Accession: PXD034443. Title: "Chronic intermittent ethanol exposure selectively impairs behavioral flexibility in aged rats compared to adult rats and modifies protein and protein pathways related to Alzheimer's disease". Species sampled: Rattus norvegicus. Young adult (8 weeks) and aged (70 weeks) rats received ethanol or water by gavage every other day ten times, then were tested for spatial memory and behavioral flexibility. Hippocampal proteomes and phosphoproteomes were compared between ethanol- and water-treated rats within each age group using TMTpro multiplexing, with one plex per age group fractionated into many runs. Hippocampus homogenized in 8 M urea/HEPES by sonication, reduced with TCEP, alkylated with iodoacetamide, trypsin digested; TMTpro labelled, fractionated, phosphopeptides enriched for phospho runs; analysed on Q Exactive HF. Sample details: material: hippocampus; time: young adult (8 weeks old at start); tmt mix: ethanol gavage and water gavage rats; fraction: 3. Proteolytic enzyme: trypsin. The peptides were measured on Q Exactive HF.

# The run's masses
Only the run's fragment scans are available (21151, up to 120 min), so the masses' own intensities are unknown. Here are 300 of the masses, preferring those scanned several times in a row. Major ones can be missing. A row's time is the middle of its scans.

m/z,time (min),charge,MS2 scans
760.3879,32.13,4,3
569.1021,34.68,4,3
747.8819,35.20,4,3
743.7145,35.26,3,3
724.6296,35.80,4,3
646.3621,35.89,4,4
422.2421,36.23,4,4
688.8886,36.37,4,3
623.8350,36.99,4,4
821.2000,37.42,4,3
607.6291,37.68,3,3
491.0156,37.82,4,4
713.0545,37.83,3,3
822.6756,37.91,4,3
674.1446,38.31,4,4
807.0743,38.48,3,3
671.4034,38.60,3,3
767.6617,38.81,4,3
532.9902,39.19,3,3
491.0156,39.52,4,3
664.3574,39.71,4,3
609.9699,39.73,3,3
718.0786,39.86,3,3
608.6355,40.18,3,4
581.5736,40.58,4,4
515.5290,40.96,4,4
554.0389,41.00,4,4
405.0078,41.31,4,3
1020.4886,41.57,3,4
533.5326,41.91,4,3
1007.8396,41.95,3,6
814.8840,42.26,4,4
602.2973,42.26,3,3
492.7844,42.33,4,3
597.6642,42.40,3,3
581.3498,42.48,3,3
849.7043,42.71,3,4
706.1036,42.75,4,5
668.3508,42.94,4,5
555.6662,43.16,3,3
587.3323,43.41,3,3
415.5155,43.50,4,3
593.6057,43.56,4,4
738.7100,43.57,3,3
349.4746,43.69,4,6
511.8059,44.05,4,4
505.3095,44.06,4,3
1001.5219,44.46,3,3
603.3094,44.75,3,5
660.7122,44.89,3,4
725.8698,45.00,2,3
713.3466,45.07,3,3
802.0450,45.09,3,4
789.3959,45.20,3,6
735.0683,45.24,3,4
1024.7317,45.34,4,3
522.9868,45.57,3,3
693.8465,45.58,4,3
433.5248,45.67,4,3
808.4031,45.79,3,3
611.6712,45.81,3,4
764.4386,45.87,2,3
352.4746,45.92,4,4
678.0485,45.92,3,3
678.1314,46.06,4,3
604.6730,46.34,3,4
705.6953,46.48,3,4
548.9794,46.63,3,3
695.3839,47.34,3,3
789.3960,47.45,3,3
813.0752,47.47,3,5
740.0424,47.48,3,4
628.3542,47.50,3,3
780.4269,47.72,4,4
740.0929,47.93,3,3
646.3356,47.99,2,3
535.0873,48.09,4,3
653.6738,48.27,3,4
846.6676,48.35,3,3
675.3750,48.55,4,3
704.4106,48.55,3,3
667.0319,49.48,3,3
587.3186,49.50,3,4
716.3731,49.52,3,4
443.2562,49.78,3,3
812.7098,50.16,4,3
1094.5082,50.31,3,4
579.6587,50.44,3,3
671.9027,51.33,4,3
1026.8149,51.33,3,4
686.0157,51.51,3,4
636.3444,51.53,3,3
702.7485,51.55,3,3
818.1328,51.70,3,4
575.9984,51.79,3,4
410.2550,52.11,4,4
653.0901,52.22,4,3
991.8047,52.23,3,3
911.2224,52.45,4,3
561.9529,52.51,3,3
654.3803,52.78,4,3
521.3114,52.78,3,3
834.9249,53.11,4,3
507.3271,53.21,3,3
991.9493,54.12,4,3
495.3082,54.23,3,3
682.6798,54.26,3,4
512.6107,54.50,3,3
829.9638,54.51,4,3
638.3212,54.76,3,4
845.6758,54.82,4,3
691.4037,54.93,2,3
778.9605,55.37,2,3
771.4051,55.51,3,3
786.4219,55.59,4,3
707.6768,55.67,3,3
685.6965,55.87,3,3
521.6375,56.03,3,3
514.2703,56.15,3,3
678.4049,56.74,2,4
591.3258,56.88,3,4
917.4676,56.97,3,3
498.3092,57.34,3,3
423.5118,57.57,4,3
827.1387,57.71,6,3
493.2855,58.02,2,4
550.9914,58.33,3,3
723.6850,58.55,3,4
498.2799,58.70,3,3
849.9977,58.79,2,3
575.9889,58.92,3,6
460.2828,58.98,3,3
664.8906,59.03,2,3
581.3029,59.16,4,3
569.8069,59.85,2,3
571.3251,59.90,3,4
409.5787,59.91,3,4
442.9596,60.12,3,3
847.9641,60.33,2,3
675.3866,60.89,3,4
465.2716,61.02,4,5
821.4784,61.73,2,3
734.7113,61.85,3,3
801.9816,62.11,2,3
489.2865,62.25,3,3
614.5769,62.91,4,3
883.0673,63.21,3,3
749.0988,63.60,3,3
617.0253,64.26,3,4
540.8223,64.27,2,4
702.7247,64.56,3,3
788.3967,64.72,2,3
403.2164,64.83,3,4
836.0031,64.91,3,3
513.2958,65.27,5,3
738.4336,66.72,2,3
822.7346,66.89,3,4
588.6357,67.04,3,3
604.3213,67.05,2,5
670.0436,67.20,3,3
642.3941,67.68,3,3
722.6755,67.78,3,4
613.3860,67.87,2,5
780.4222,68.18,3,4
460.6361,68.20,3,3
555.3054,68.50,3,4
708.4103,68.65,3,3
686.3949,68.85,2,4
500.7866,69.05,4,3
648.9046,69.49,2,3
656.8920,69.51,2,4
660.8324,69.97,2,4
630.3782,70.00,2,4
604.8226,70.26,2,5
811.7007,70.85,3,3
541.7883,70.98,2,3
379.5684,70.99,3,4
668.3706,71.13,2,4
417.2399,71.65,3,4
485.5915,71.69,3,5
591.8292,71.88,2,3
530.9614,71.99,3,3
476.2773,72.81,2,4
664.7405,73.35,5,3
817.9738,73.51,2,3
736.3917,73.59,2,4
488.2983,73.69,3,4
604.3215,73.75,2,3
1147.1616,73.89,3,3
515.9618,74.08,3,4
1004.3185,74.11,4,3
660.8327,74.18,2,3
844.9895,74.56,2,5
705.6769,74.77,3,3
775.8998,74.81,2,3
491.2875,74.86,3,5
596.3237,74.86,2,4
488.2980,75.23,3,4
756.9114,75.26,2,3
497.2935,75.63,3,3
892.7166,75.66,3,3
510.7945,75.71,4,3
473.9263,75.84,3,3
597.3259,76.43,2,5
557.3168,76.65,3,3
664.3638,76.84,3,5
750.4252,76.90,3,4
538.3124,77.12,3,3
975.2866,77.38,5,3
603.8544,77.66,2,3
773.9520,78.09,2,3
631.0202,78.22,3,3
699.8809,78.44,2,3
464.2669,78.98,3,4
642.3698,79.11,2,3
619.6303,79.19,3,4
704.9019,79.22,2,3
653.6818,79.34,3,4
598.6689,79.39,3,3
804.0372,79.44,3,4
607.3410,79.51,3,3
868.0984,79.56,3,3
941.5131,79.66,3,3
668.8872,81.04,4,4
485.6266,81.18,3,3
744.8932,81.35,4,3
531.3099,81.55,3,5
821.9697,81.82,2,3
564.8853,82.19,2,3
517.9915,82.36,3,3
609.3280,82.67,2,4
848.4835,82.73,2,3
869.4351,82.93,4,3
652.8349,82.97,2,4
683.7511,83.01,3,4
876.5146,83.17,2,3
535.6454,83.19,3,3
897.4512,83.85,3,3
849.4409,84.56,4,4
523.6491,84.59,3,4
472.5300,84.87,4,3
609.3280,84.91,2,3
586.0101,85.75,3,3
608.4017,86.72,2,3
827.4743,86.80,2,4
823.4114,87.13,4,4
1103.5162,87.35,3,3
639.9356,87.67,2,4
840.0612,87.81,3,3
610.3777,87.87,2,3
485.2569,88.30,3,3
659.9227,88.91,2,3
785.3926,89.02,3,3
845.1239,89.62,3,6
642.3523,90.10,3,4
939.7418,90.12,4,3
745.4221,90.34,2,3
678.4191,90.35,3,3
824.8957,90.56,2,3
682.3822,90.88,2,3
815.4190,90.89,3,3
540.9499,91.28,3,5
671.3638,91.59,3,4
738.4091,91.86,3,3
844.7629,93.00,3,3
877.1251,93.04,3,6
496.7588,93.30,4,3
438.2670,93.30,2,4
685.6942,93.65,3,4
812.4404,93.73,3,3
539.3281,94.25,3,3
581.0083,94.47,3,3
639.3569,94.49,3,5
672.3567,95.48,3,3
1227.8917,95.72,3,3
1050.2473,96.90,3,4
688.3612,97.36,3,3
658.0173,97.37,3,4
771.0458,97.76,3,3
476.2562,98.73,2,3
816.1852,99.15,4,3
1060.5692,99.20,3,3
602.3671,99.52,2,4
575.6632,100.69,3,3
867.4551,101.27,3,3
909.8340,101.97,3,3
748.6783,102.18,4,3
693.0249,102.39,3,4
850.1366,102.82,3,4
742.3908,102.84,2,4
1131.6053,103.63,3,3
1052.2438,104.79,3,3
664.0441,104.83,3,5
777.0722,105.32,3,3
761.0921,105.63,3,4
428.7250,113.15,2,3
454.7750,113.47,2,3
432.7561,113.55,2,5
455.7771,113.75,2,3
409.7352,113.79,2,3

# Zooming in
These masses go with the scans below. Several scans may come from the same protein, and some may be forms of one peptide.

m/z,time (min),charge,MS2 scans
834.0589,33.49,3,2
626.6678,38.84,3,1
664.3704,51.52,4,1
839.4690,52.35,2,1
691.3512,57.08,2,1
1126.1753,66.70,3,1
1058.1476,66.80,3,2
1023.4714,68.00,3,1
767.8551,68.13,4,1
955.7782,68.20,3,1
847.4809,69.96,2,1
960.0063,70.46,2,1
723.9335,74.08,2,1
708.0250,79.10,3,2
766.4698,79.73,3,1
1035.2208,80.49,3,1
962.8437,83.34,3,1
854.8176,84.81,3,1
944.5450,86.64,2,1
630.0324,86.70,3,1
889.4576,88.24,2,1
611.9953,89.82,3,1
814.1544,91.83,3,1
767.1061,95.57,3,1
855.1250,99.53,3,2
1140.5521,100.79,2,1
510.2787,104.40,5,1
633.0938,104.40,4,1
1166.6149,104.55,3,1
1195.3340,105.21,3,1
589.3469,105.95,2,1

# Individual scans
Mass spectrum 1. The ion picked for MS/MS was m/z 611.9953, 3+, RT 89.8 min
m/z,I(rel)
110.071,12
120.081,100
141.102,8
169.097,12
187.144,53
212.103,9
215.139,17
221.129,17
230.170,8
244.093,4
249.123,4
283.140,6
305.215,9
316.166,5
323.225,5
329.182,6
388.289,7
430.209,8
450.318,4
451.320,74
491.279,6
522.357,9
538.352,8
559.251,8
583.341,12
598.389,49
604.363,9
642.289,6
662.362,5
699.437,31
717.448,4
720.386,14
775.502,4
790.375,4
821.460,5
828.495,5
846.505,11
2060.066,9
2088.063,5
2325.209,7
Fragment ions:
- imm F, 120.081
- y1, 451.320
- a2, 187.144
- y2, 598.389
- y3, 699.437
- b2, 215.139
- int(TF-CO), 221.129
- int(PA), 169.097
- y4, 846.505
- intact tag, 305.215
- int(NP), 212.103
- int(NPAF), 430.209
- int(PA-CO), 141.102
- int(PAFNE), 559.251
- b3, 329.182
- int(NPA), 283.140
- y4-H2O, 828.495
- int(PAF), 316.166
- int(TF), 249.123
- int(NE), 244.093
Proposed sequence: TLNPAFNETFTFK[+304.2071]
Chance of being right: 0.99
Source protein: Synaptotagmin-2 (Syt2, P29101)

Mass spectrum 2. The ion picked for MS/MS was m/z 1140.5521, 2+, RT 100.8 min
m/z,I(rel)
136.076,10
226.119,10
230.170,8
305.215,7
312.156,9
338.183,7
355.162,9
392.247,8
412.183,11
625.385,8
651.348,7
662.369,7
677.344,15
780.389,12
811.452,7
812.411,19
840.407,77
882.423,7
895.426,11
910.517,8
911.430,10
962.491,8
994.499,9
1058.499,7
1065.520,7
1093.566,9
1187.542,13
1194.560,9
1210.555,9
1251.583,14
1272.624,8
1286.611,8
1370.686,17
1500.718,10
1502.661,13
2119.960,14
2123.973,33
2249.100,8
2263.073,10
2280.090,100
Fragment ions:
- precursor, 2280.090
- b7, 1187.542
- b4, 780.389
- y7, 895.426
- b5, 911.430
- imm Y, 136.076
- y12, 1500.718
- y9, 1093.566
- y8, 994.499
- b8, 1286.611
- b1, 392.247
- b6, 1058.499
- intact tag, 305.215
- y2, 338.183
- b3, 651.348
Proposed sequence: [+304.2071]-SMQEMFEVVSNVQEYR
Chance of being right: 0.99
Source protein: Coenzyme Q-binding protein COQ10 homolog B, mitochondrial (Coq10a, A0A0G2JYY6)

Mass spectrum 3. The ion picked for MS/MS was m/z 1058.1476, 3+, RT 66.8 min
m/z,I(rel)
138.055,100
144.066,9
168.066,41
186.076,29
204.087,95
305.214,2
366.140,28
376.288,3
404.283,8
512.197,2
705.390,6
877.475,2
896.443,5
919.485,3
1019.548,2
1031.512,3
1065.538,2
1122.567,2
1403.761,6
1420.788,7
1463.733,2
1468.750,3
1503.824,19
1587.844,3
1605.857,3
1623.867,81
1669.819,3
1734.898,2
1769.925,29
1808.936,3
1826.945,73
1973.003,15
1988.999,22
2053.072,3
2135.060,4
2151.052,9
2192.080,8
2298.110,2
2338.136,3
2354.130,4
Fragment ions:
- oxonium HexNAc fragment, 138.055
- oxonium HexNAc, 204.087
- Y1, 1623.867
- Y2, 1826.945
- oxonium HexNAc-2H2O, 168.066
- oxonium HexNAc-H2O, 186.076
- oxonium HexHexNAc, 366.140
- Y3, 1988.999
- oxonium HexNAc fragment, 144.066
- Y4, 2151.052
- b1, 404.283
- Y0, 1420.788
- b3, 705.390
- a1, 376.288
- b7, 1019.548
- b5, 877.475
- intact tag, 305.214
Proposed sequence: [+304.2071]-VWDTAAALNR carrying about 1752 Da of N-glycan of unsettled composition
Chance of being right: 0.90
Source protein: Protein tweety homolog (Ttyh3, A0A0G2K0W3)

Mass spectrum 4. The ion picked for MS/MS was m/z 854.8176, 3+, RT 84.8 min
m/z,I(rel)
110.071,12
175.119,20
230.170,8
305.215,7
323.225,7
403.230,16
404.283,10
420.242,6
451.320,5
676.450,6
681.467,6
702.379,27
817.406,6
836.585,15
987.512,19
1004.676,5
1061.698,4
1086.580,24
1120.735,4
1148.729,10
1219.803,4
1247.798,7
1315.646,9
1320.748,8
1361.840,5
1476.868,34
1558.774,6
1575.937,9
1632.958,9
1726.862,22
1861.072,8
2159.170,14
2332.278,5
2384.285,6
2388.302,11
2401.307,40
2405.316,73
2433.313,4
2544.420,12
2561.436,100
Fragment ions:
- b9, 1476.868
- y6, 702.379
- y10, 1086.580
- y17, 1726.862
- y1, 175.119
- y9, 987.512
- y3, 403.230
- b2, 836.585
- y18, 2159.170
- b6, 1148.729
- b1, 404.283
- b11, 1632.958
- b10, 1575.937
- y12, 1315.646
- b13, 1861.072
- intact tag, 305.215
- b7, 1247.798
- y7, 817.406
- y15, 1558.774
- b8, 1361.840
- b4, 1004.676
- a7, 1219.803
- b5, 1061.698
- a6, 1120.735
Proposed sequence: [+304.2071]-VK[+304.2071]PAGSVNDVGLDALDLDR
Chance of being right: 0.99
Source protein: Ena/VASP-like protein (Evl, O08719)

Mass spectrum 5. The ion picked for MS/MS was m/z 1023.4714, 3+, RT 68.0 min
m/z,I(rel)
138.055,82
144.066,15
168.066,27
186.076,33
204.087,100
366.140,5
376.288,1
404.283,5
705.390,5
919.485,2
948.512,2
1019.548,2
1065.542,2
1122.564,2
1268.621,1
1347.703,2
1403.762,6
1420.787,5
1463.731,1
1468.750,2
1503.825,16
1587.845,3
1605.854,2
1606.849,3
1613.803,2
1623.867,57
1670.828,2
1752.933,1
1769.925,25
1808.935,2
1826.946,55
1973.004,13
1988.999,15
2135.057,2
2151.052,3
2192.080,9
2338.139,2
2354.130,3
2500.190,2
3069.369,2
Fragment ions:
- oxonium HexNAc, 204.087
- oxonium HexNAc fragment, 138.055
- Y1, 1623.867
- Y2, 1826.946
- oxonium HexNAc-H2O, 186.076
- oxonium HexNAc-2H2O, 168.066
- Y1+Fuc, 1769.925
- Y3, 1988.999
- oxonium HexNAc fragment, 144.066
- Y2+Fuc, 1973.004
- b1, 404.283
- Y0, 1420.787
- b3, 705.390
- oxonium HexHexNAc, 366.140
- Y4, 2151.052
- b6, 948.512
- b7, 1019.548
- a1, 376.288
Proposed sequence: [+304.2071]-VWDTAAALN[+1647.6132]R
Chance of being right: 0.90
Source protein: Protein tweety homolog (Ttyh3, A0A0G2K0W3)

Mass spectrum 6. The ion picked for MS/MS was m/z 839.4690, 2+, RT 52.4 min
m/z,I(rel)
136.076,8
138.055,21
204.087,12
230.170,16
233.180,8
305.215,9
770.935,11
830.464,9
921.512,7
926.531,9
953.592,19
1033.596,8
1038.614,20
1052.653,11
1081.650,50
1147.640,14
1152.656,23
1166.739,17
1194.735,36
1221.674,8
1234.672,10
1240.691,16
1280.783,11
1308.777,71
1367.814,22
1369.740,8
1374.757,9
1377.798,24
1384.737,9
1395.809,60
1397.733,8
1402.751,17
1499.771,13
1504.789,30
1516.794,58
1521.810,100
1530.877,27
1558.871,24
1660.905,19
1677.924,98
Fragment ions:
- precursor, 1677.924
- b6, 1308.777
- b7, 1395.809
- b4, 1081.650
- b5, 1194.735
- a8, 1530.877
- b7-H2O, 1377.798
- b8, 1558.871
- a7, 1367.814
- b3, 953.592
- a5, 1166.739
- a6, 1280.783
- b8-H2O 2+, 770.935
- intact tag, 305.215
- precursor-H2O 2+, 830.464
- imm Y, 136.076
Proposed sequence: [+304.2071]-SK[+304.2071]EQLNSYT
Chance of being right: 0.99
Source protein: Glycoprotein m6b (Gpm6b, A0A0G2JZB8)

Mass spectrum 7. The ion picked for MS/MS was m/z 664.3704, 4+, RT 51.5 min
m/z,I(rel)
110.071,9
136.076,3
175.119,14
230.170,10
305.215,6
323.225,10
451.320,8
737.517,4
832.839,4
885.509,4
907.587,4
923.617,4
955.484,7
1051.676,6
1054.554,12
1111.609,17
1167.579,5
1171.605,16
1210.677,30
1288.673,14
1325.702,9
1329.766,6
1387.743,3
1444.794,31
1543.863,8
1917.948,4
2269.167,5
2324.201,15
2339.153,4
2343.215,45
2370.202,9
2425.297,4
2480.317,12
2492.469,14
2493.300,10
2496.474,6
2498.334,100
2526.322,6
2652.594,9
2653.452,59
Fragment ions:
- b7, 1444.794
- y7, 1210.677
- y6, 1111.609
- y1, 175.119
- y8, 1325.702
- b8, 1543.863
- intact tag, 305.215
- b6, 1329.766
- b4, 1051.676
- y4, 885.509
- y13, 1917.948
- b3, 923.617
- b1, 737.517
- imm Y, 136.076
Proposed sequence: [+304.2071]-K[+304.2071]SVQYDDVPEYK[+304.2071]DR
Chance of being right: 0.99
Source protein: CD166 antigen (Alcam, O35112)

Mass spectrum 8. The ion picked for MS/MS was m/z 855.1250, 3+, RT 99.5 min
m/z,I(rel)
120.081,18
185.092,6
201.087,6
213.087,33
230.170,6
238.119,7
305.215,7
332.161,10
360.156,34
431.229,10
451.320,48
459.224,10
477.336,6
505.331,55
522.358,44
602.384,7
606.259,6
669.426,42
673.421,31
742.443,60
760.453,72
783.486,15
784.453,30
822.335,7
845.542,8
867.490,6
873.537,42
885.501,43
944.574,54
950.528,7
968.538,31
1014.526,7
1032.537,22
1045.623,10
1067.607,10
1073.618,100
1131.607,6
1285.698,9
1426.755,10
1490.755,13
Fragment ions:
- b8, 1073.618
- b5, 760.453
- b5-H2O, 742.443
- b2, 505.331
- b7, 944.574
- y1, 451.320
- y2, 522.358
- y5, 885.501
- b6, 873.537
- y3, 669.426
- int(PDF), 360.156
- int(PD), 213.087
- b4, 673.421
- y6-CH4SO, 968.538
- y4, 784.453
- y6, 1032.537
- imm F, 120.081
- y10, 1490.755
- y10-CH4SO, 1426.755
- a8, 1045.623
- y7-CH4SO, 1067.607
- int(PDFV), 459.224
- b10, 1285.698
- a6, 845.542
- y6-H2O, 1014.526
- intact tag, 305.215
- b3, 602.384
- int(AE), 201.087
- y7, 1131.607
- y5-H2O, 867.490
- a2, 477.336
- int(PD-CO), 185.092
- int(PDFVM[+15.9949]), 606.259
Proposed sequence: [+304.2071]-SLPASLAEPDFVM[+15.9949]TDFAK[+304.2071]
Chance of being right: 0.99
Source protein: Ubiquitin-like modifier-activating enzyme 1 (Uba1, Q5U300)

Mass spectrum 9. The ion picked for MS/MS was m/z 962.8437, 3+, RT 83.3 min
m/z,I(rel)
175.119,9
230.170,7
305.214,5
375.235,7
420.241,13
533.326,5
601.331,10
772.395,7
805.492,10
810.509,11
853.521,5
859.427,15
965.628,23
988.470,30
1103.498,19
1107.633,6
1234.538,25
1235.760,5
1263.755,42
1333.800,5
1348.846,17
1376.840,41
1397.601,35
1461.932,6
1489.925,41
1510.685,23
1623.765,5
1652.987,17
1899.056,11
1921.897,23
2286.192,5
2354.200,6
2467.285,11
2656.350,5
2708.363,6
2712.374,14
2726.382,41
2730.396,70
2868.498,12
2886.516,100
Fragment ions:
- precursor, 2886.516
- b6, 1263.755
- b8, 1489.925
- b7, 1376.840
- y12, 1397.601
- y9, 988.470
- y11, 1234.538
- y17, 1921.897
- b3, 965.628
- y13, 1510.685
- y10, 1103.498
- b9, 1652.987
- a7, 1348.846
- y8, 859.427
- b1, 420.241
- b11, 1899.056
- y19, 2467.285
- y5, 601.331
- y1, 175.119
- y3, 375.235
- y7, 772.395
- y18, 2354.200
- a8, 1461.932
- b15, 2286.192
- a6, 1235.760
- b2, 533.326
- y14, 1623.765
- intact tag, 305.214
Proposed sequence: [+304.2071]-DLK[+304.2071]PSNILYMDESGNPESIR
Chance of being right: 0.99
Source protein: Ribosomal protein S6 kinase (Rps6ka2, A0A8I6AWJ2)

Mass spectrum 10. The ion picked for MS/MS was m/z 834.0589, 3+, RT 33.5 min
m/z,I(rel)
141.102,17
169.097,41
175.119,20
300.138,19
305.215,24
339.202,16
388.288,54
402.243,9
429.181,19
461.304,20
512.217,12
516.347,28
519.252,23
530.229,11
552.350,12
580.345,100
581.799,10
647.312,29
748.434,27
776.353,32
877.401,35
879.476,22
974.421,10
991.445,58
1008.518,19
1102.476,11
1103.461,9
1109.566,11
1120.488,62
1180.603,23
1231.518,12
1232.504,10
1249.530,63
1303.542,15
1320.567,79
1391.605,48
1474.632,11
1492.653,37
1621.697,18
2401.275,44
Fragment ions:
- b2, 580.345
- y11, 1320.567
- y10, 1249.530
- y9, 1120.488
- y8, 991.445
- y12, 1391.605
- int(PA), 169.097
- y13, 1492.653
- y7, 877.401
- y6, 776.353
- y5, 647.312
- b2-CH4SO, 516.347
- b4, 748.434
- intact tag, 305.215
- b8, 1180.603
- y4, 519.252
- b5, 879.476
- y1, 175.119
- int(PAME), 429.181
- b6, 1008.518
- int(PAM), 300.138
- y14, 1621.697
- int(PA-CO), 141.102
- b3 2+, 339.202
- y11-NH3, 1303.542
- a2, 552.350
- y10-H2O, 1231.518
- b7, 1109.566
- y9-H2O, 1102.476
- y13-H2O, 1474.632
- int(PAMET), 530.229
- y8-NH3, 974.421
- y10-NH3, 1232.504
- b8-H2O 2+, 581.799
- y9-NH3, 1103.461
Proposed sequence: M[+15.9949]K[+304.2071]PAMETAAEENTEQSQER
Chance of being right: 0.95
Source protein: Glycoprotein m6b (Gpm6b, A0A0G2JZB8)

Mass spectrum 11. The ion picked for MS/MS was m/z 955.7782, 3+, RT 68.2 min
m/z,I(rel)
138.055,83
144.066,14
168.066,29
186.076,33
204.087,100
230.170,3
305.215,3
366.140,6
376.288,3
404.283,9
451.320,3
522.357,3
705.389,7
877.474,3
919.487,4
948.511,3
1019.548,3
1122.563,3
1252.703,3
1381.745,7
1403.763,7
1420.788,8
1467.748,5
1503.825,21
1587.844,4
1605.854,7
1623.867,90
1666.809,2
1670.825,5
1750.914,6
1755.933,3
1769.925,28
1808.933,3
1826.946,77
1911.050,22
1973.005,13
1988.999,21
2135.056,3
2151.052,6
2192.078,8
Fragment ions:
- oxonium HexNAc, 204.087
- Y1, 1623.867
- oxonium HexNAc fragment, 138.055
- Y2, 1826.946
- oxonium HexNAc-H2O, 186.076
- oxonium HexNAc-2H2O, 168.066
- Y1+Fuc, 1769.925
- Y3, 1988.999
- oxonium HexNAc fragment, 144.066
- Y2+Fuc, 1973.005
- b1, 404.283
- Y0, 1420.788
- b3, 705.389
- Y4, 2151.052
- oxonium HexHexNAc, 366.140
- intact tag, 305.215
- b7, 1019.548
- a1, 376.288
- b5, 877.474
- b6, 948.511
Proposed sequence: [+304.2071]-VWDTAAALN[+1444.5339]R
Chance of being right: 0.90
Source protein: Protein tweety homolog (Ttyh3, A0A0G2K0W3)

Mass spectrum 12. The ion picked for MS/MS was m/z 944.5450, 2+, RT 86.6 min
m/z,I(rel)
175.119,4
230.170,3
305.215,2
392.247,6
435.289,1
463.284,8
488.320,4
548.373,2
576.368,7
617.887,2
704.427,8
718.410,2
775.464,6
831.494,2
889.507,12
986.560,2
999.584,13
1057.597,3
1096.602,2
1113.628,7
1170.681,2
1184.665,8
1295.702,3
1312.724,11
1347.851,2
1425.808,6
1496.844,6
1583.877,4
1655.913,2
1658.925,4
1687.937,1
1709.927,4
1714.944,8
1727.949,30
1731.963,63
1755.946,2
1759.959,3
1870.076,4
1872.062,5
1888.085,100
Fragment ions:
- precursor, 1888.085
- y9, 999.584
- b6, 889.507
- y12, 1312.724
- y11, 1184.665
- b4, 704.427
- b2, 463.284
- b3, 576.368
- y10, 1113.628
- y14, 1496.844
- y13, 1425.808
- b1, 392.247
- b5, 775.464
- y4, 488.320
- y1, 175.119
- b8, 1057.597
- y12-NH3, 1295.702
- intact tag, 305.215
- y6, 718.410
- a3, 548.373
- y7, 831.494
- b7, 986.560
- b9, 1170.681
- y10-NH3, 1096.602
- a2, 435.289
Proposed sequence: [+304.2071]-SAIQANPALTELSLR
Chance of being right: 0.99
Source protein: Ribonuclease inhibitor (Rnh1, P29315)

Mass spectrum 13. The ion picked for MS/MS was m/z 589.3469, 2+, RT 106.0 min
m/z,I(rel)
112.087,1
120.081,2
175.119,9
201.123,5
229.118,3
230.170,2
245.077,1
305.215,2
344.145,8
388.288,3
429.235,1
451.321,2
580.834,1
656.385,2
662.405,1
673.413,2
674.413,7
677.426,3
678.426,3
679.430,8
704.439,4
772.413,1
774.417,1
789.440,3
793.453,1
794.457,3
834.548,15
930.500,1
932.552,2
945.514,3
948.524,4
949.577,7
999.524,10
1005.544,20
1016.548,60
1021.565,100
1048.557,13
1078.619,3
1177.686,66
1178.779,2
Fragment ions: -
Proposed sequence: no confident match

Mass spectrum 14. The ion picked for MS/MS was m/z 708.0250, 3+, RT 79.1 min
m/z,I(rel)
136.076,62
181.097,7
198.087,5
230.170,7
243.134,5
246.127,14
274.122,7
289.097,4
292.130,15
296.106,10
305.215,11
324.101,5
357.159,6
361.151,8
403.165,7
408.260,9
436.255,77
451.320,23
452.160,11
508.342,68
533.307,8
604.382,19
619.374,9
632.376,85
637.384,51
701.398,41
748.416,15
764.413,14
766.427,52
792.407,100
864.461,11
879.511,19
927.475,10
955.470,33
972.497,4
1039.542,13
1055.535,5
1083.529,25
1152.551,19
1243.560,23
Fragment ions:
- b4, 792.407
- b3, 632.376
- b1, 436.255
- y2, 508.342
- imm Y, 136.076
- y4, 766.427
- y3, 637.384
- b5, 955.470
- b6, 1083.529
- b7, 1243.560
- y1, 451.320
- y5, 879.511
- a3, 604.382
- y4-H2O, 748.416
- int(YQ), 292.130
- int(C[+57.0215]L-CO), 246.127
- a4, 764.413
- y6, 1039.542
- int(C[+57.0215]YQ), 452.160
- intact tag, 305.215
- int(C[+57.0215]Y-CO), 296.106
- a5, 927.475
- y3-H2O, 619.374
- a1, 408.260
- b2, 533.307
- int(C[+57.0215]LE), 403.165
- int(C[+57.0215]L), 274.122
- int(PVC[+57.0215]), 357.159
- int(C[+57.0215]Y), 324.101
- int(LE), 243.134
- a6, 1055.535
- int(QC[+57.0215]), 289.097
Proposed sequence: [+304.2071]-MPVC[+57.0215]YQC[+57.0215]LEEGK[+304.2071]
Chance of being right: 0.99
Source protein: E3 ubiquitin-protein ligase TRIM9 (Trim9, Q91ZY8)

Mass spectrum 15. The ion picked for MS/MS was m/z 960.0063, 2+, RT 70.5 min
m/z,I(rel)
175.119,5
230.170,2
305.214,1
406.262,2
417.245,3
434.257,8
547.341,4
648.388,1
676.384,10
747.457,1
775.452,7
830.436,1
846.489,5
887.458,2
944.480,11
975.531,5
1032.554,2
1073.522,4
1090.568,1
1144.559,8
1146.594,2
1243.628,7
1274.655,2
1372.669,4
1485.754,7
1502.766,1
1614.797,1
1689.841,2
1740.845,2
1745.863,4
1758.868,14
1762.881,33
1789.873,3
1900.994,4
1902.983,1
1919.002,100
Fragment ions:
- precursor, 1919.002
- y9, 944.480
- b3, 676.384
- b1, 434.257
- y11, 1144.559
- y14, 1485.754
- y12, 1243.628
- b4, 775.452
- y1, 175.119
- b5, 846.489
- b6, 975.531
- y13, 1372.669
- y10, 1073.522
- b2, 547.341
- y3, 417.245
- b10, 1274.655
- b7, 1032.554
- y8, 887.458
- a1, 406.262
- b9, 1146.594
- a3, 648.388
- intact tag, 305.214
- a4, 747.457
- b12, 1502.766
- y7, 830.436
Proposed sequence: [+304.2071]-ELEVAEGGGQVELER
Chance of being right: 0.99
Source protein: Hsp90 co-chaperone Cdc37 (Cdc37, Q63692)

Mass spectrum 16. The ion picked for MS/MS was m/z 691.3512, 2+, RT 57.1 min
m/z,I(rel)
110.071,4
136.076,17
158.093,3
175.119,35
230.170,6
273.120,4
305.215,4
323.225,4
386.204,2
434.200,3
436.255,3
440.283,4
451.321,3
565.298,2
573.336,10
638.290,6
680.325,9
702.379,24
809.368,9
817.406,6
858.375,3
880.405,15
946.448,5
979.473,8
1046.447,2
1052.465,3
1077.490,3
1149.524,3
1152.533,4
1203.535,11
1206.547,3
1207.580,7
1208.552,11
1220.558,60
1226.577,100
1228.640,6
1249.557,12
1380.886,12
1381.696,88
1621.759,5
Fragment ions:
- precursor, 1381.696
- y1, 175.119
- y6, 702.379
- b5, 880.405
- y5, 573.336
- b3, 680.325
- b4, 809.368
- b6, 979.473
- b8, 1207.580
- y7, 817.406
- y8, 946.448
- intact tag, 305.215
- y2-NH3, 273.120
- b1, 436.255
- y1-NH3, 158.093
- y3-NH3, 386.204
- b2, 565.298
Proposed sequence: [+304.2071]-MEDEAVLDR
Chance of being right: 0.99
Source protein: Electrogenic sodium bicarbonate cotransporter 1 (Slc4a4, Q9JI66)

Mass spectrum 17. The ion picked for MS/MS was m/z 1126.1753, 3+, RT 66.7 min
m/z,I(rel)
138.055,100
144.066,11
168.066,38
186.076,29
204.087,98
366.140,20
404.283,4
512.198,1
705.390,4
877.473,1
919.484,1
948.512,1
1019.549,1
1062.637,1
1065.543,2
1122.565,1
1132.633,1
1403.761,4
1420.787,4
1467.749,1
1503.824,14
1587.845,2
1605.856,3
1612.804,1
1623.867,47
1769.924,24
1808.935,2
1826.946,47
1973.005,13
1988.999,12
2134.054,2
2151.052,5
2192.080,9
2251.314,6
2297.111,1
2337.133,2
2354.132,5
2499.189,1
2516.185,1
Fragment ions:
- oxonium HexNAc fragment, 138.055
- oxonium HexNAc, 204.087
- Y1, 1623.867
- Y2, 1826.946
- oxonium HexNAc-2H2O, 168.066
- oxonium HexNAc-H2O, 186.076
- Y1+Fuc, 1769.924
- oxonium HexHexNAc, 366.140
- Y2+Fuc, 1973.005
- Y3, 1988.999
- oxonium HexNAc fragment, 144.066
- Y4, 2151.052
- Y0, 1420.787
- b1, 404.283
- b3, 705.390
- oxonium HexHexNAcFuc, 512.198
- b7, 1019.549
- b6, 948.512
- b5, 877.473
- b8, 1132.633
Proposed sequence: [+304.2071]-VWDTAAALNR, glycosylated (about 1956 Da of glycan, composition uncertain)
Chance of being right: 0.90
Source protein: Protein tweety homolog (Ttyh3, A0A0G2K0W3)

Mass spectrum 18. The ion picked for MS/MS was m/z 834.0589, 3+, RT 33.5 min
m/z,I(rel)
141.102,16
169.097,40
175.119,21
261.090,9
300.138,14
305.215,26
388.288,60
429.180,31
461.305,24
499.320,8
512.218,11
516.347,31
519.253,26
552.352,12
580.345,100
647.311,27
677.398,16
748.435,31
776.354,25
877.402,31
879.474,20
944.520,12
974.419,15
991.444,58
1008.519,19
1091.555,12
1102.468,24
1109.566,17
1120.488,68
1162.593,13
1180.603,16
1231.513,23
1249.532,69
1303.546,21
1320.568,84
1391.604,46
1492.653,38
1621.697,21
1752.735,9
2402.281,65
Same precursor as scan 10 and at about the same time. The peaks in common include that scan's y7, y8, y9, y10, y11, y12, y13 and y14.
Fragment ions:
- b2, 580.345
- y11, 1320.568
- y10, 1249.532
- y9, 1120.488
- y8, 991.444
- y12, 1391.604
- int(PA), 169.097
- y13, 1492.653
- y7, 877.402
- int(PAME), 429.180
- b4, 748.435
- b2-CH4SO, 516.347
- y5, 647.311
- y4, 519.253
- intact tag, 305.215
- y6, 776.354
- y9-H2O, 1102.468
- y10-H2O, 1231.513
- y1, 175.119
- y14, 1621.697
- y11-NH3, 1303.546
- b5, 879.474
- b6, 1008.519
- b7, 1109.566
- int(PA-CO), 141.102
- b3, 677.398
- b8, 1180.603
- y8-NH3, 974.419
- int(PAM), 300.138
- b8-H2O, 1162.593
- a2, 552.352
- b6-CH4SO, 944.520
- b7-H2O, 1091.555
- int(ME), 261.090
- y15, 1752.735
Proposed sequence: M[+15.9949]K[+304.2071]PAMETAAEENTEQSQER
Chance of being right: 0.95
Source protein: Glycoprotein m6b (Gpm6b, A0A0G2JZB8)

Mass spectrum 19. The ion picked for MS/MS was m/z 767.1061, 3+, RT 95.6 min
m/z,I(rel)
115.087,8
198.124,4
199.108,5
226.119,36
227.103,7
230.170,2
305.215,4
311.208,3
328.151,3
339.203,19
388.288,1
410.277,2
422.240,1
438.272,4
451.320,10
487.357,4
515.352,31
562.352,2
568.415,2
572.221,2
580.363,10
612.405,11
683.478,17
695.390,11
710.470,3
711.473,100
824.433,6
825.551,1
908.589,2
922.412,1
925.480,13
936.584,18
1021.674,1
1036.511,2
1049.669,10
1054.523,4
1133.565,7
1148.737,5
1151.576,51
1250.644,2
Fragment ions:
- b4, 711.473
- y7, 1151.576
- int(PQ), 226.119
- b2, 515.352
- int(PQL), 339.203
- b6, 936.584
- a4, 683.478
- y5, 925.480
- y3, 695.390
- b3, 612.405
- b7, 1049.669
- y2, 580.363
- y1, 451.320
- y7-H2O, 1133.565
- int(PE), 227.103
- y4, 824.433
- b8, 1148.737
- int(PE-CO), 199.108
- a2, 487.357
- int(PQ-CO), 198.124
- intact tag, 305.215
- int(VPQL), 438.272
- y6, 1054.523
- int(PET), 328.151
- y8, 1250.644
- int(PETED), 572.221
- a6, 908.589
- y2-H2O, 562.352
- y6-H2O, 1036.511
- int(PVPQ), 422.240
- a7, 1021.674
Proposed sequence: [+304.2071]-PLPVPQLVPETEDEK[+304.2071]
Chance of being right: 0.99
Source protein: Cytosolic acyl coenzyme A thioester hydrolase (Acot7, Q64559)

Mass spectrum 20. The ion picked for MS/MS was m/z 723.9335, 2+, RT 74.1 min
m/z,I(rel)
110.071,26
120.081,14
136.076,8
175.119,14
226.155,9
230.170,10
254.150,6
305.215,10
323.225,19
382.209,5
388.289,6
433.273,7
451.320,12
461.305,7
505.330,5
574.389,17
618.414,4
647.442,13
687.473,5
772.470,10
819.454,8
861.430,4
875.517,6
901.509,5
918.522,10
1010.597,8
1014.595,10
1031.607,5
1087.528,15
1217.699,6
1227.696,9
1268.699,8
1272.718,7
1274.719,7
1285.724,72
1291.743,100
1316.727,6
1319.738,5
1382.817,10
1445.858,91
Fragment ions:
- y1, 175.119
- intact tag, 305.215
- b6, 918.522
- y7, 772.470
- y9, 1014.595
- b5, 819.454
- b1, 433.273
- y8, 901.509
- b7, 1031.607
Proposed sequence: [+304.2071]-QLESGVLQIR
Chance of being right: 0.90
Source protein: Roundabout homolog 1 (Robo1, O55005)

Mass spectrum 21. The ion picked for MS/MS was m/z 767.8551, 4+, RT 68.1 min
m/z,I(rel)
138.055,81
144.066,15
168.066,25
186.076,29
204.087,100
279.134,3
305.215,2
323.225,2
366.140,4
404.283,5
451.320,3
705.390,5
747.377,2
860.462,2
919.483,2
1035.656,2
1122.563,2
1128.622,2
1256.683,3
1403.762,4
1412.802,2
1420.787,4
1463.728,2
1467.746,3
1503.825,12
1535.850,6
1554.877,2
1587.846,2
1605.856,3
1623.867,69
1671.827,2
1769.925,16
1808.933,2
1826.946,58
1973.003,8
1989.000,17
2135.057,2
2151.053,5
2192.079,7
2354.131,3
Fragment ions:
- oxonium HexNAc, 204.087
- oxonium HexNAc fragment, 138.055
- Y1, 1623.867
- Y2, 1826.946
- oxonium HexNAc-H2O, 186.076
- oxonium HexNAc-2H2O, 168.066
- Y3, 1989.000
- Y1+Fuc, 1769.925
- oxonium HexNAc fragment, 144.066
- Y2+Fuc, 1973.003
- Y4, 2151.053
- b1, 404.283
- b3, 705.390
- Y0, 1420.787
- oxonium HexHexNAc, 366.140
- intact tag, 305.215
Proposed sequence: [+304.2071]-VWDTAAALN[+1647.6132]R
Chance of being right: 0.90
Source protein: Protein tweety homolog (Ttyh3, A0A0G2K0W3)

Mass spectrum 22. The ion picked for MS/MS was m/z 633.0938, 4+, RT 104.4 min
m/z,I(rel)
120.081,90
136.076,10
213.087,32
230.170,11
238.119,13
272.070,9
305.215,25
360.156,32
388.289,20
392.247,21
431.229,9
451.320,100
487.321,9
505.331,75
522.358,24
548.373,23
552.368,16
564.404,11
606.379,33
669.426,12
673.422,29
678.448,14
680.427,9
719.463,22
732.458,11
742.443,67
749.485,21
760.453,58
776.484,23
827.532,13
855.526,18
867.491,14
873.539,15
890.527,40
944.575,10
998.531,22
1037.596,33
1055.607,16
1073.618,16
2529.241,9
Compared with scan 8, the neutral mass is about 34.01 Da lighter. Shared peaks include scan 8's b4, b5, b6, b7, b8, y1, y2 and y3. Moved by the same mass: that scan's y6 to 998.531.
Fragment ions:
- y1, 451.320
- imm F, 120.081
- b2, 505.331
- b5-H2O, 742.443
- b5, 760.453
- int(PDF), 360.156
- int(PD), 213.087
- b4, 673.422
- intact tag, 305.215
- y2, 522.358
- y6, 998.531
- b1, 392.247
- b6-H2O, 855.526
- b8-H2O, 1055.607
- b8, 1073.618
- b6, 873.539
- y5, 867.491
- y3, 669.426
- a5, 732.458
- b7, 944.575
- b2-H2O, 487.321
Proposed sequence: [+304.2071]-SLPASLAEPDFVMT[-18.0106]DFAK[+304.2071]
Chance of being right: 0.65
Next best: [+304.2071]-SLPASLAEPDFVMTD[-18.0106]FAK[+304.2071] (0.25)
The fragments leave the site open.
Source protein: Ubiquitin-like modifier-activating enzyme 1 (Uba1, Q5U300)

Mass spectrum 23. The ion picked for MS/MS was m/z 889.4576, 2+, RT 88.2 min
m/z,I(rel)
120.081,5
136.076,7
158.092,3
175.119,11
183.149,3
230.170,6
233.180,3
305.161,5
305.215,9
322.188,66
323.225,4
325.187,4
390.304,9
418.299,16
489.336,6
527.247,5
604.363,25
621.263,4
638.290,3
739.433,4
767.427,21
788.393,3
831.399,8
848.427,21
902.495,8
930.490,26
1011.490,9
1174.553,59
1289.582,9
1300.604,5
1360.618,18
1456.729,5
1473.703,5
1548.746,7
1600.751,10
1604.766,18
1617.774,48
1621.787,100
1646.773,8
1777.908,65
Fragment ions:
- y2, 322.188
- precursor, 1777.908
- y9, 1174.553
- b5, 930.490
- b3, 604.363
- b4, 767.427
- y7, 848.427
- y11, 1360.618
- b1, 418.299
- y1, 175.119
- y8, 1011.490
- y10, 1289.582
- intact tag, 305.215
- a1, 390.304
- a5, 902.495
- y7-NH3, 831.399
- imm Y, 136.076
- b2, 489.336
- imm F, 120.081
- int(PINSD), 527.247
- y2-NH3, 305.161
- b10, 1456.729
- a4, 739.433
- y5-NH3, 621.263
- int(PIN), 325.187
- y5, 638.290
- y1-NH3, 158.092
Proposed sequence: [+304.2071]-LADYYPINSDFR
Chance of being right: 0.99
Source protein: Electrogenic sodium bicarbonate cotransporter 1 (Slc4a4, Q9JI66)

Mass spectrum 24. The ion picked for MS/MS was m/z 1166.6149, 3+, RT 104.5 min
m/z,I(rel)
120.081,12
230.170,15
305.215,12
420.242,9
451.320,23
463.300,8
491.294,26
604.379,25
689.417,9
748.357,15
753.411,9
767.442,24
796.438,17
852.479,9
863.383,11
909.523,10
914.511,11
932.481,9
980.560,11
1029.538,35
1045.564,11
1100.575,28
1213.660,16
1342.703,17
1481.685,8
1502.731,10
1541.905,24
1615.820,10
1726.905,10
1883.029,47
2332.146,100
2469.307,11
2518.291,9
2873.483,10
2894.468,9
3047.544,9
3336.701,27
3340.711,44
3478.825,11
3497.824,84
Fragment ions:
- precursor, 3497.824
- y11, 1883.029
- b5, 1029.538
- b6, 1100.575
- b1, 491.294
- b2, 604.379
- b3, 767.442
- y8, 1541.905
- y1, 451.320
- b8, 1342.703
- y4, 796.438
- b7, 1213.660
- imm F, 120.081
- intact tag, 305.215
- y6, 980.560
- b4, 914.511
- y16, 2469.307
- b10, 1615.820
- b9, 1502.731
- y5, 909.523
- b20, 3047.544
- y19, 2894.468
- b15, 2518.291
- a1, 463.300
Proposed sequence: [+304.2071]-WLYFDALEC[+57.0215]LPEDK[+304.2071]EALTEDK[+304.2071]
Chance of being right: 0.99
Source protein: Ubiquitin-like modifier-activating enzyme 1 (Uba1, Q5U300)

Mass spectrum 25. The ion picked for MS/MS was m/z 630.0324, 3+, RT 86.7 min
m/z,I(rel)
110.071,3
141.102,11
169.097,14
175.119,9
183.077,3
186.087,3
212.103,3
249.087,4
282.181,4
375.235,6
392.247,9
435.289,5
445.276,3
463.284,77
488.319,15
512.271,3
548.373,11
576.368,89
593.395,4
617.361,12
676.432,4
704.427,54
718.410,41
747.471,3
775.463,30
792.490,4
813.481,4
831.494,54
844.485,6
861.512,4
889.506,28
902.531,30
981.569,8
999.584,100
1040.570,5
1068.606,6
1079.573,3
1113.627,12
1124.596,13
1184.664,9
The same neutral mass as scan 12, at another charge and at about the same time. Shared peaks include that scan's b6, y1, y4, y6, y7, y9, y10 and y11.
Fragment ions:
- y9, 999.584
- b3, 576.368
- b2, 463.284
- b4, 704.427
- y7, 831.494
- y6, 718.410
- y8, 902.531
- b5, 775.463
- b6, 889.506
- y4, 488.319
- int(PA), 169.097
- y5, 617.361
- y10, 1113.627
- a3, 548.373
- int(PA-CO), 141.102
- y11, 1184.664
- y1, 175.119
- b1, 392.247
- y9-H2O, 981.569
- y3, 375.235
- b8-NH3, 1040.570
- a2, 435.289
- int(PAL), 282.181
- a6, 861.512
- a4, 676.432
- y7-H2O, 813.481
- b2-H2O, 445.276
- int(AN), 186.087
- int(NP), 212.103
- a5, 747.471
- int(PALTE), 512.271
Proposed sequence: [+304.2071]-SAIQANPALTELSLR
Chance of being right: 0.99
Source protein: Ribonuclease inhibitor (Rnh1, P29315)

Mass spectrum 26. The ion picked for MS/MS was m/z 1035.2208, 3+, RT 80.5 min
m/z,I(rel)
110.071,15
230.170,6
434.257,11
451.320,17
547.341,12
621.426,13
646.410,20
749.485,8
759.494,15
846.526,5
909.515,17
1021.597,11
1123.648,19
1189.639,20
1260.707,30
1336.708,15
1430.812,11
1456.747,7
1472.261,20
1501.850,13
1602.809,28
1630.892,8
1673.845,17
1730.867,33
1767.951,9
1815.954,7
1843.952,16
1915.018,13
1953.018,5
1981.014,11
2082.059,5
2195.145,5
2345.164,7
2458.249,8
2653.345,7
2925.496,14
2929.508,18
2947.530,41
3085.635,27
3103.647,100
Fragment ions:
- precursor, 3103.647
- b13, 1730.867
- y8, 1260.707
- b11, 1602.809
- b8, 1189.639
- b3, 646.410
- y7, 1123.648
- b12, 1673.845
- y5, 909.515
- y1, 451.320
- b14, 1843.952
- b9, 1336.708
- b4, 759.494
- imm H, 110.071
- y11, 1501.850
- y3, 621.426
- y14, 1915.018
- b2, 547.341
- b1, 434.257
- b15, 1981.014
- y10, 1430.812
- y13, 1767.951
- y4, 749.485
- y19, 2458.249
- y12, 1630.892
- a14, 1815.954
- y18, 2345.164
- b10-NH3, 1456.747
- b21, 2653.345
- a15, 1953.018
- b16, 2082.059
- b5, 846.526
- b17, 2195.145
Proposed sequence: [+304.2071]-ELVLSNNDFHEAGIHTLC[+57.0215]QGLK[+304.2071]
Chance of being right: 0.99
Source protein: Ribonuclease inhibitor (Rnh1, P29315)

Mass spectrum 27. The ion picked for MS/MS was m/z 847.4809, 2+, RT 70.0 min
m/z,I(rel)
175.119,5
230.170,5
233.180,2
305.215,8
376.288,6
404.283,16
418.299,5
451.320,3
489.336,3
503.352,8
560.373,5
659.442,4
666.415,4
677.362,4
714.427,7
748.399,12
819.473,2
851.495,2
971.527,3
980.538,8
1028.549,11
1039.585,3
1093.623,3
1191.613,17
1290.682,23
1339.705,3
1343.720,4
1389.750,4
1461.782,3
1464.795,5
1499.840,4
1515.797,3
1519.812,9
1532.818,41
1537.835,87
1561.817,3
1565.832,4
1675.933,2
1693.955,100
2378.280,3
Fragment ions:
- precursor, 1693.955
- y12, 1290.682
- y11, 1191.613
- b1, 404.283
- y10, 1028.549
- b2, 503.352
- intact tag, 305.215
- b7, 980.538
- y6, 714.427
- a1, 376.288
- y1, 175.119
- b3, 666.415
- y9, 971.527
- b8, 1093.623
- b6, 851.495
Proposed sequence: [+304.2071]-VVYGGAEIGQQIR
Chance of being right: 0.99
Source protein: RNA helicase (Ddx3x, D4ADE8)

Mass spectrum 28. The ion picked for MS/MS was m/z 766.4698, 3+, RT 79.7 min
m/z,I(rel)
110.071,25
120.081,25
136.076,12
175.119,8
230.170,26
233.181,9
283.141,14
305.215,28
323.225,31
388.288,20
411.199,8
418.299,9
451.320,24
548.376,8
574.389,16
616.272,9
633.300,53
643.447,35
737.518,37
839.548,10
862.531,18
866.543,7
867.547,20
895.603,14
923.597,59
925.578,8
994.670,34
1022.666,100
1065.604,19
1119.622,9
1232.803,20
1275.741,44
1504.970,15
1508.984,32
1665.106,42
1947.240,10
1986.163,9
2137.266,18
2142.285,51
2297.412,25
Fragment ions:
- b3, 1022.666
- b2, 923.597
- y6, 633.300
- y9, 1275.741
- b6, 1665.106
- b1, 737.518
- int(PIK[+304.2071]), 643.447
- a3, 994.670
- intact tag, 305.215
- imm F, 120.081
- precursor, 2297.412
- b5, 1232.803
- y7, 1065.604
- a2, 895.603
- int(PGQ), 283.141
- b9, 1947.240
- y6-NH3, 616.272
- int(PGQQ), 411.199
- int(PIK[+304.2071]PGQ), 925.578
Proposed sequence: [+304.2071]-K[+304.2071]WVPIK[+304.2071]PGQQGF
Chance of being right: 0.99
Source protein: Ena/VASP-like protein (Evl, O08719)

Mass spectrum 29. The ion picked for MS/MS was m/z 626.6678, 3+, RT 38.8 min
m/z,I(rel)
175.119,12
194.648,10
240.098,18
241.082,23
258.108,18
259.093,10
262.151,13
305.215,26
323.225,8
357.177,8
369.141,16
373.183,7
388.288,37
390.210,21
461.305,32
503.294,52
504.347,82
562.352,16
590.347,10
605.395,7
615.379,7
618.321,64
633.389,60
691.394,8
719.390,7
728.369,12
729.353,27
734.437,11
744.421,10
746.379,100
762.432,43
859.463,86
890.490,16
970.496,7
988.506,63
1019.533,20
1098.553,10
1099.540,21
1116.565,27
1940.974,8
Fragment ions:
- y6, 746.379
- y7, 859.463
- b2, 504.347
- y5, 618.321
- y8, 988.506
- b3, 633.389
- y4, 503.294
- b4, 762.432
- y6-NH3, 729.353
- y9, 1116.565
- intact tag, 305.215
- int(EE-H2O), 241.082
- y9-NH3, 1099.540
- y3, 390.210
- b6, 1019.533
- int(EQ), 258.108
- int(EQ-H2O), 240.098
- int(K[+304.2071]E), 562.352
- b5, 890.490
- y2, 262.151
- y1, 175.119
- y6-H2O, 728.369
- a4, 734.437
- b4-H2O, 744.421
- int(EE), 259.093
- y9-H2O, 1098.553
- int(K[+304.2071]EE), 691.394
- int(LQD), 357.177
- y3-NH3, 373.183
- b3-H2O, 615.379
- a3, 605.395
- y8-H2O, 970.496
Proposed sequence: AK[+304.2071]EEQELQDIQSR
Chance of being right: 0.99
Source protein: Glycoprotein m6b (Gpm6b, A0A0G2JZB8)

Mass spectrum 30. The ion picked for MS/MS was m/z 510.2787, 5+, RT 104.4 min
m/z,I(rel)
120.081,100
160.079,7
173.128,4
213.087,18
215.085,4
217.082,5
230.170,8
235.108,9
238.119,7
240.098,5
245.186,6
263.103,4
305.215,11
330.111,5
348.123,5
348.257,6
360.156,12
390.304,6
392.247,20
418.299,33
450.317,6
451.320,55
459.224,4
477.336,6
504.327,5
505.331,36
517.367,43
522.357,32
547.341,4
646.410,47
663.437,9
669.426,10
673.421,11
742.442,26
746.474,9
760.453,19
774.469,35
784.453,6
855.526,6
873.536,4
Compared with scan 8, the neutral mass is about 16.00 Da lighter. The peaks in common include scan 8's b2, b4, b5, b6, y1, y2, y3 and y4.
Fragment ions:
- imm F, 120.081
- y1, 451.320
- b2, 505.331
- y2, 522.357
- b5-H2O, 742.442
- b1, 392.247
- b5, 760.453
- int(PD), 213.087
- int(PDF), 360.156
- intact tag, 305.215
- b4, 673.421
- y3, 669.426
- int(DF-CO), 235.108
- a2, 477.336
- b6-H2O, 855.526
- y4, 784.453
- int(MTD-H2O), 330.111
- int(MTD), 348.123
- int(TD), 217.082
- int(DF), 263.103
- int(PDFV), 459.224
- b6, 873.536
Proposed sequence: [+304.2071]-SLPASLAEPDFVMTDFAK[+304.2071]
Chance of being right: 0.99
Source protein: Ubiquitin-like modifier-activating enzyme 1 (Uba1, Q5U300)

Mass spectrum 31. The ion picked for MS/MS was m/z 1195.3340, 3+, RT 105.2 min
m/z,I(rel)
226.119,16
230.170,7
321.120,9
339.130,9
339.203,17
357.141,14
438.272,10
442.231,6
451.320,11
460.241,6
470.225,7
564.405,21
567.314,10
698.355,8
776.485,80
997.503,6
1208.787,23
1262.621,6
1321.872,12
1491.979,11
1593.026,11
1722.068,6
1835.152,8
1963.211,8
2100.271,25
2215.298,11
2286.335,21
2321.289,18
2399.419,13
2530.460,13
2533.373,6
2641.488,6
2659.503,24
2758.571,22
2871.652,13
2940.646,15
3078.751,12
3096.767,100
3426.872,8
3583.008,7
Fragment ions:
- y22, 3096.767
- y4, 776.485
- y13, 2100.271
- y18, 2659.503
- y5, 1208.787
- y19, 2758.571
- y2, 564.405
- y15, 2286.335
- int(LPQ), 339.203
- int(PQ), 226.119
- b4-H2O, 357.141
- y20, 2871.652
- y16, 2399.419
- y17, 2530.460
- y22-H2O, 3078.751
- y6, 1321.872
- y9, 1593.026
- y1, 451.320
- y8, 1491.979
- y14, 2215.298
- int(PQLVE), 567.314
- int(PQLV), 438.272
- y11, 1835.152
- y12, 1963.211
- int(PQLVEM), 698.355
- b5-H2O, 470.225
- y18-H2O, 2641.488
- y10, 1722.068
Proposed sequence: EASSLPQLVEMIADHQIETGLLK[+304.2071]PDLK[+304.2071]
Chance of being right: 0.99
Source protein: Electrogenic sodium bicarbonate cotransporter 1 (Slc4a4, Q9JI66)

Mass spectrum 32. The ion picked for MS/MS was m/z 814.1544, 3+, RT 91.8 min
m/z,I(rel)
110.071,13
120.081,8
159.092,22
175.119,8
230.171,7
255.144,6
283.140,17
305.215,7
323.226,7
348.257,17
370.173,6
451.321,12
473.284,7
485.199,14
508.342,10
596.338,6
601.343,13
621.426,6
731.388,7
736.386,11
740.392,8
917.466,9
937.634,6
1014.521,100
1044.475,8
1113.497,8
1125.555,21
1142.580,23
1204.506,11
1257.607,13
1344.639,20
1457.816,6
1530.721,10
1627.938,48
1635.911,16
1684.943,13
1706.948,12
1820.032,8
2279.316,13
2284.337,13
Fragment ions:
- b9, 1635.911
- b10, 1706.948
- y1, 451.321
- y2, 508.342
- b11, 1820.032
- intact tag, 305.215
- y3, 621.426
- b3, 937.634
Proposed sequence: [+304.2071]-SLK[+304.2071]PEEEVDALLGK[+304.2071]
Chance of being right: 0.90
Source protein: Synaptotagmin-2 (Syt2, P29101)

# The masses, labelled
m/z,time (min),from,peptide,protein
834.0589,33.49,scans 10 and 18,M[+15.9949]K[+304.2071]PAMETAAEENTEQSQER,Gpm6b
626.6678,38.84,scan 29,AK[+304.2071]EEQELQDIQSR,Gpm6b
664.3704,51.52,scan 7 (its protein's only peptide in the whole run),[+304.2071]-K[+304.2071]SVQYDDVPEYK[+304.2071]DR,Alcam (rests on one peptide)
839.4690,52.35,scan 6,[+304.2071]-SK[+304.2071]EQLNSYT,Gpm6b
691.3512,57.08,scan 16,[+304.2071]-MEDEAVLDR,Slc4a4
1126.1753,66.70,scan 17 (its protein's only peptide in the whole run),[+304.2071]-VWDTAAALNR carrying about 1956 Da of N-glycan of unsettled composition,Ttyh3 (rests on one peptide)
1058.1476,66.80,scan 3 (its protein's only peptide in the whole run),[+304.2071]-VWDTAAALNR plus an N-glycan near 1752 Da; its composition is open,Ttyh3 (rests on one peptide)
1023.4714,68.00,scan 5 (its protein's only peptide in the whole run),[+304.2071]-VWDTAAALN[+1647.6132]R,Ttyh3 (rests on one peptide)
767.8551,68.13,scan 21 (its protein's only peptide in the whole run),[+304.2071]-VWDTAAALN[+1647.6132]R,Ttyh3 (rests on one peptide)
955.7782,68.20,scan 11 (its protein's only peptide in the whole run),[+304.2071]-VWDTAAALN[+1444.5339]R,Ttyh3 (rests on one peptide)
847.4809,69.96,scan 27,[+304.2071]-VVYGGAEIGQQIR,Ddx3x
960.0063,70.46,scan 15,[+304.2071]-ELEVAEGGGQVELER,Cdc37
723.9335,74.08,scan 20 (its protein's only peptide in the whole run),[+304.2071]-QLESGVLQIR,Robo1 (rests on one peptide)
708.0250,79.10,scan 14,[+304.2071]-MPVC[+57.0215]YQC[+57.0215]LEEGK[+304.2071],Trim9
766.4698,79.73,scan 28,[+304.2071]-K[+304.2071]WVPIK[+304.2071]PGQQGF,Evl
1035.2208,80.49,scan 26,[+304.2071]-ELVLSNNDFHEAGIHTLC[+57.0215]QGLK[+304.2071],Rnh1
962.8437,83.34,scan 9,[+304.2071]-DLK[+304.2071]PSNILYMDESGNPESIR,Rps6ka2
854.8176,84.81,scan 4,[+304.2071]-VK[+304.2071]PAGSVNDVGLDALDLDR,Evl
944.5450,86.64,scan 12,[+304.2071]-SAIQANPALTELSLR,Rnh1
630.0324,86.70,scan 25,[+304.2071]-SAIQANPALTELSLR,Rnh1
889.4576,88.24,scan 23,[+304.2071]-LADYYPINSDFR,Slc4a4
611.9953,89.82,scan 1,TLNPAFNETFTFK[+304.2071],Syt2
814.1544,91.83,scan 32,[+304.2071]-SLK[+304.2071]PEEEVDALLGK[+304.2071],Syt2
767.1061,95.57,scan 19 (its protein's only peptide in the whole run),[+304.2071]-PLPVPQLVPETEDEK[+304.2071],Acot7 (rests on one peptide)
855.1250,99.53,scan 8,[+304.2071]-SLPASLAEPDFVM[+15.9949]TDFAK[+304.2071],Uba1
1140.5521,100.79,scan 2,[+304.2071]-SMQEMFEVVSNVQEYR,Coq10a
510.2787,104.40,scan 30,[+304.2071]-SLPASLAEPDFVMTDFAK[+304.2071],Uba1
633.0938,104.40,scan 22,[+304.2071]-SLPASLAEPDFVMT[-18.0106]DFAK[+304.2071] (site uncertain),Uba1
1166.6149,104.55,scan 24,[+304.2071]-WLYFDALEC[+57.0215]LPEDK[+304.2071]EALTEDK[+304.2071],Uba1
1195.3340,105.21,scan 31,EASSLPQLVEMIADHQIETGLLK[+304.2071]PDLK[+304.2071],Slc4a4
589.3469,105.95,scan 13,unassigned,-

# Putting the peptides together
- Scans 1 and 32: 2 peptides of Synaptotagmin-2 (Syt2, P29101). These scans cover residues 202-214 and 407-420 of its 422 residues.
- Scans 4 and 28: 2 peptides of Ena/VASP-like protein (Evl, O08719). These scans cover residues 28-39 and 368-386 of its 420 residues.
- Scans 6, 10, 18 and 29: 3 peptides of Glycoprotein m6b (Gpm6b, A0A0G2JZB8). These scans cover residues 1-19 and 307-328 of its 328 residues.
- Scans 8, 22, 24 and 30: 2 peptides of Ubiquitin-like modifier-activating enzyme 1 (Uba1, Q5U300). These scans cover residues 305-322 and 423-443 of its 1058 residues.
- Scans 12, 25 and 26: 2 peptides of Ribonuclease inhibitor (Rnh1, P29315). These scans cover residues 45-59 and 169-190 of its 456 residues.
- Scans 16, 23 and 31: 3 peptides of Electrogenic sodium bicarbonate cotransporter 1 (Slc4a4, Q9JI66). These scans cover residues 1-9, 175-201 and 607-618 of its 1079 residues.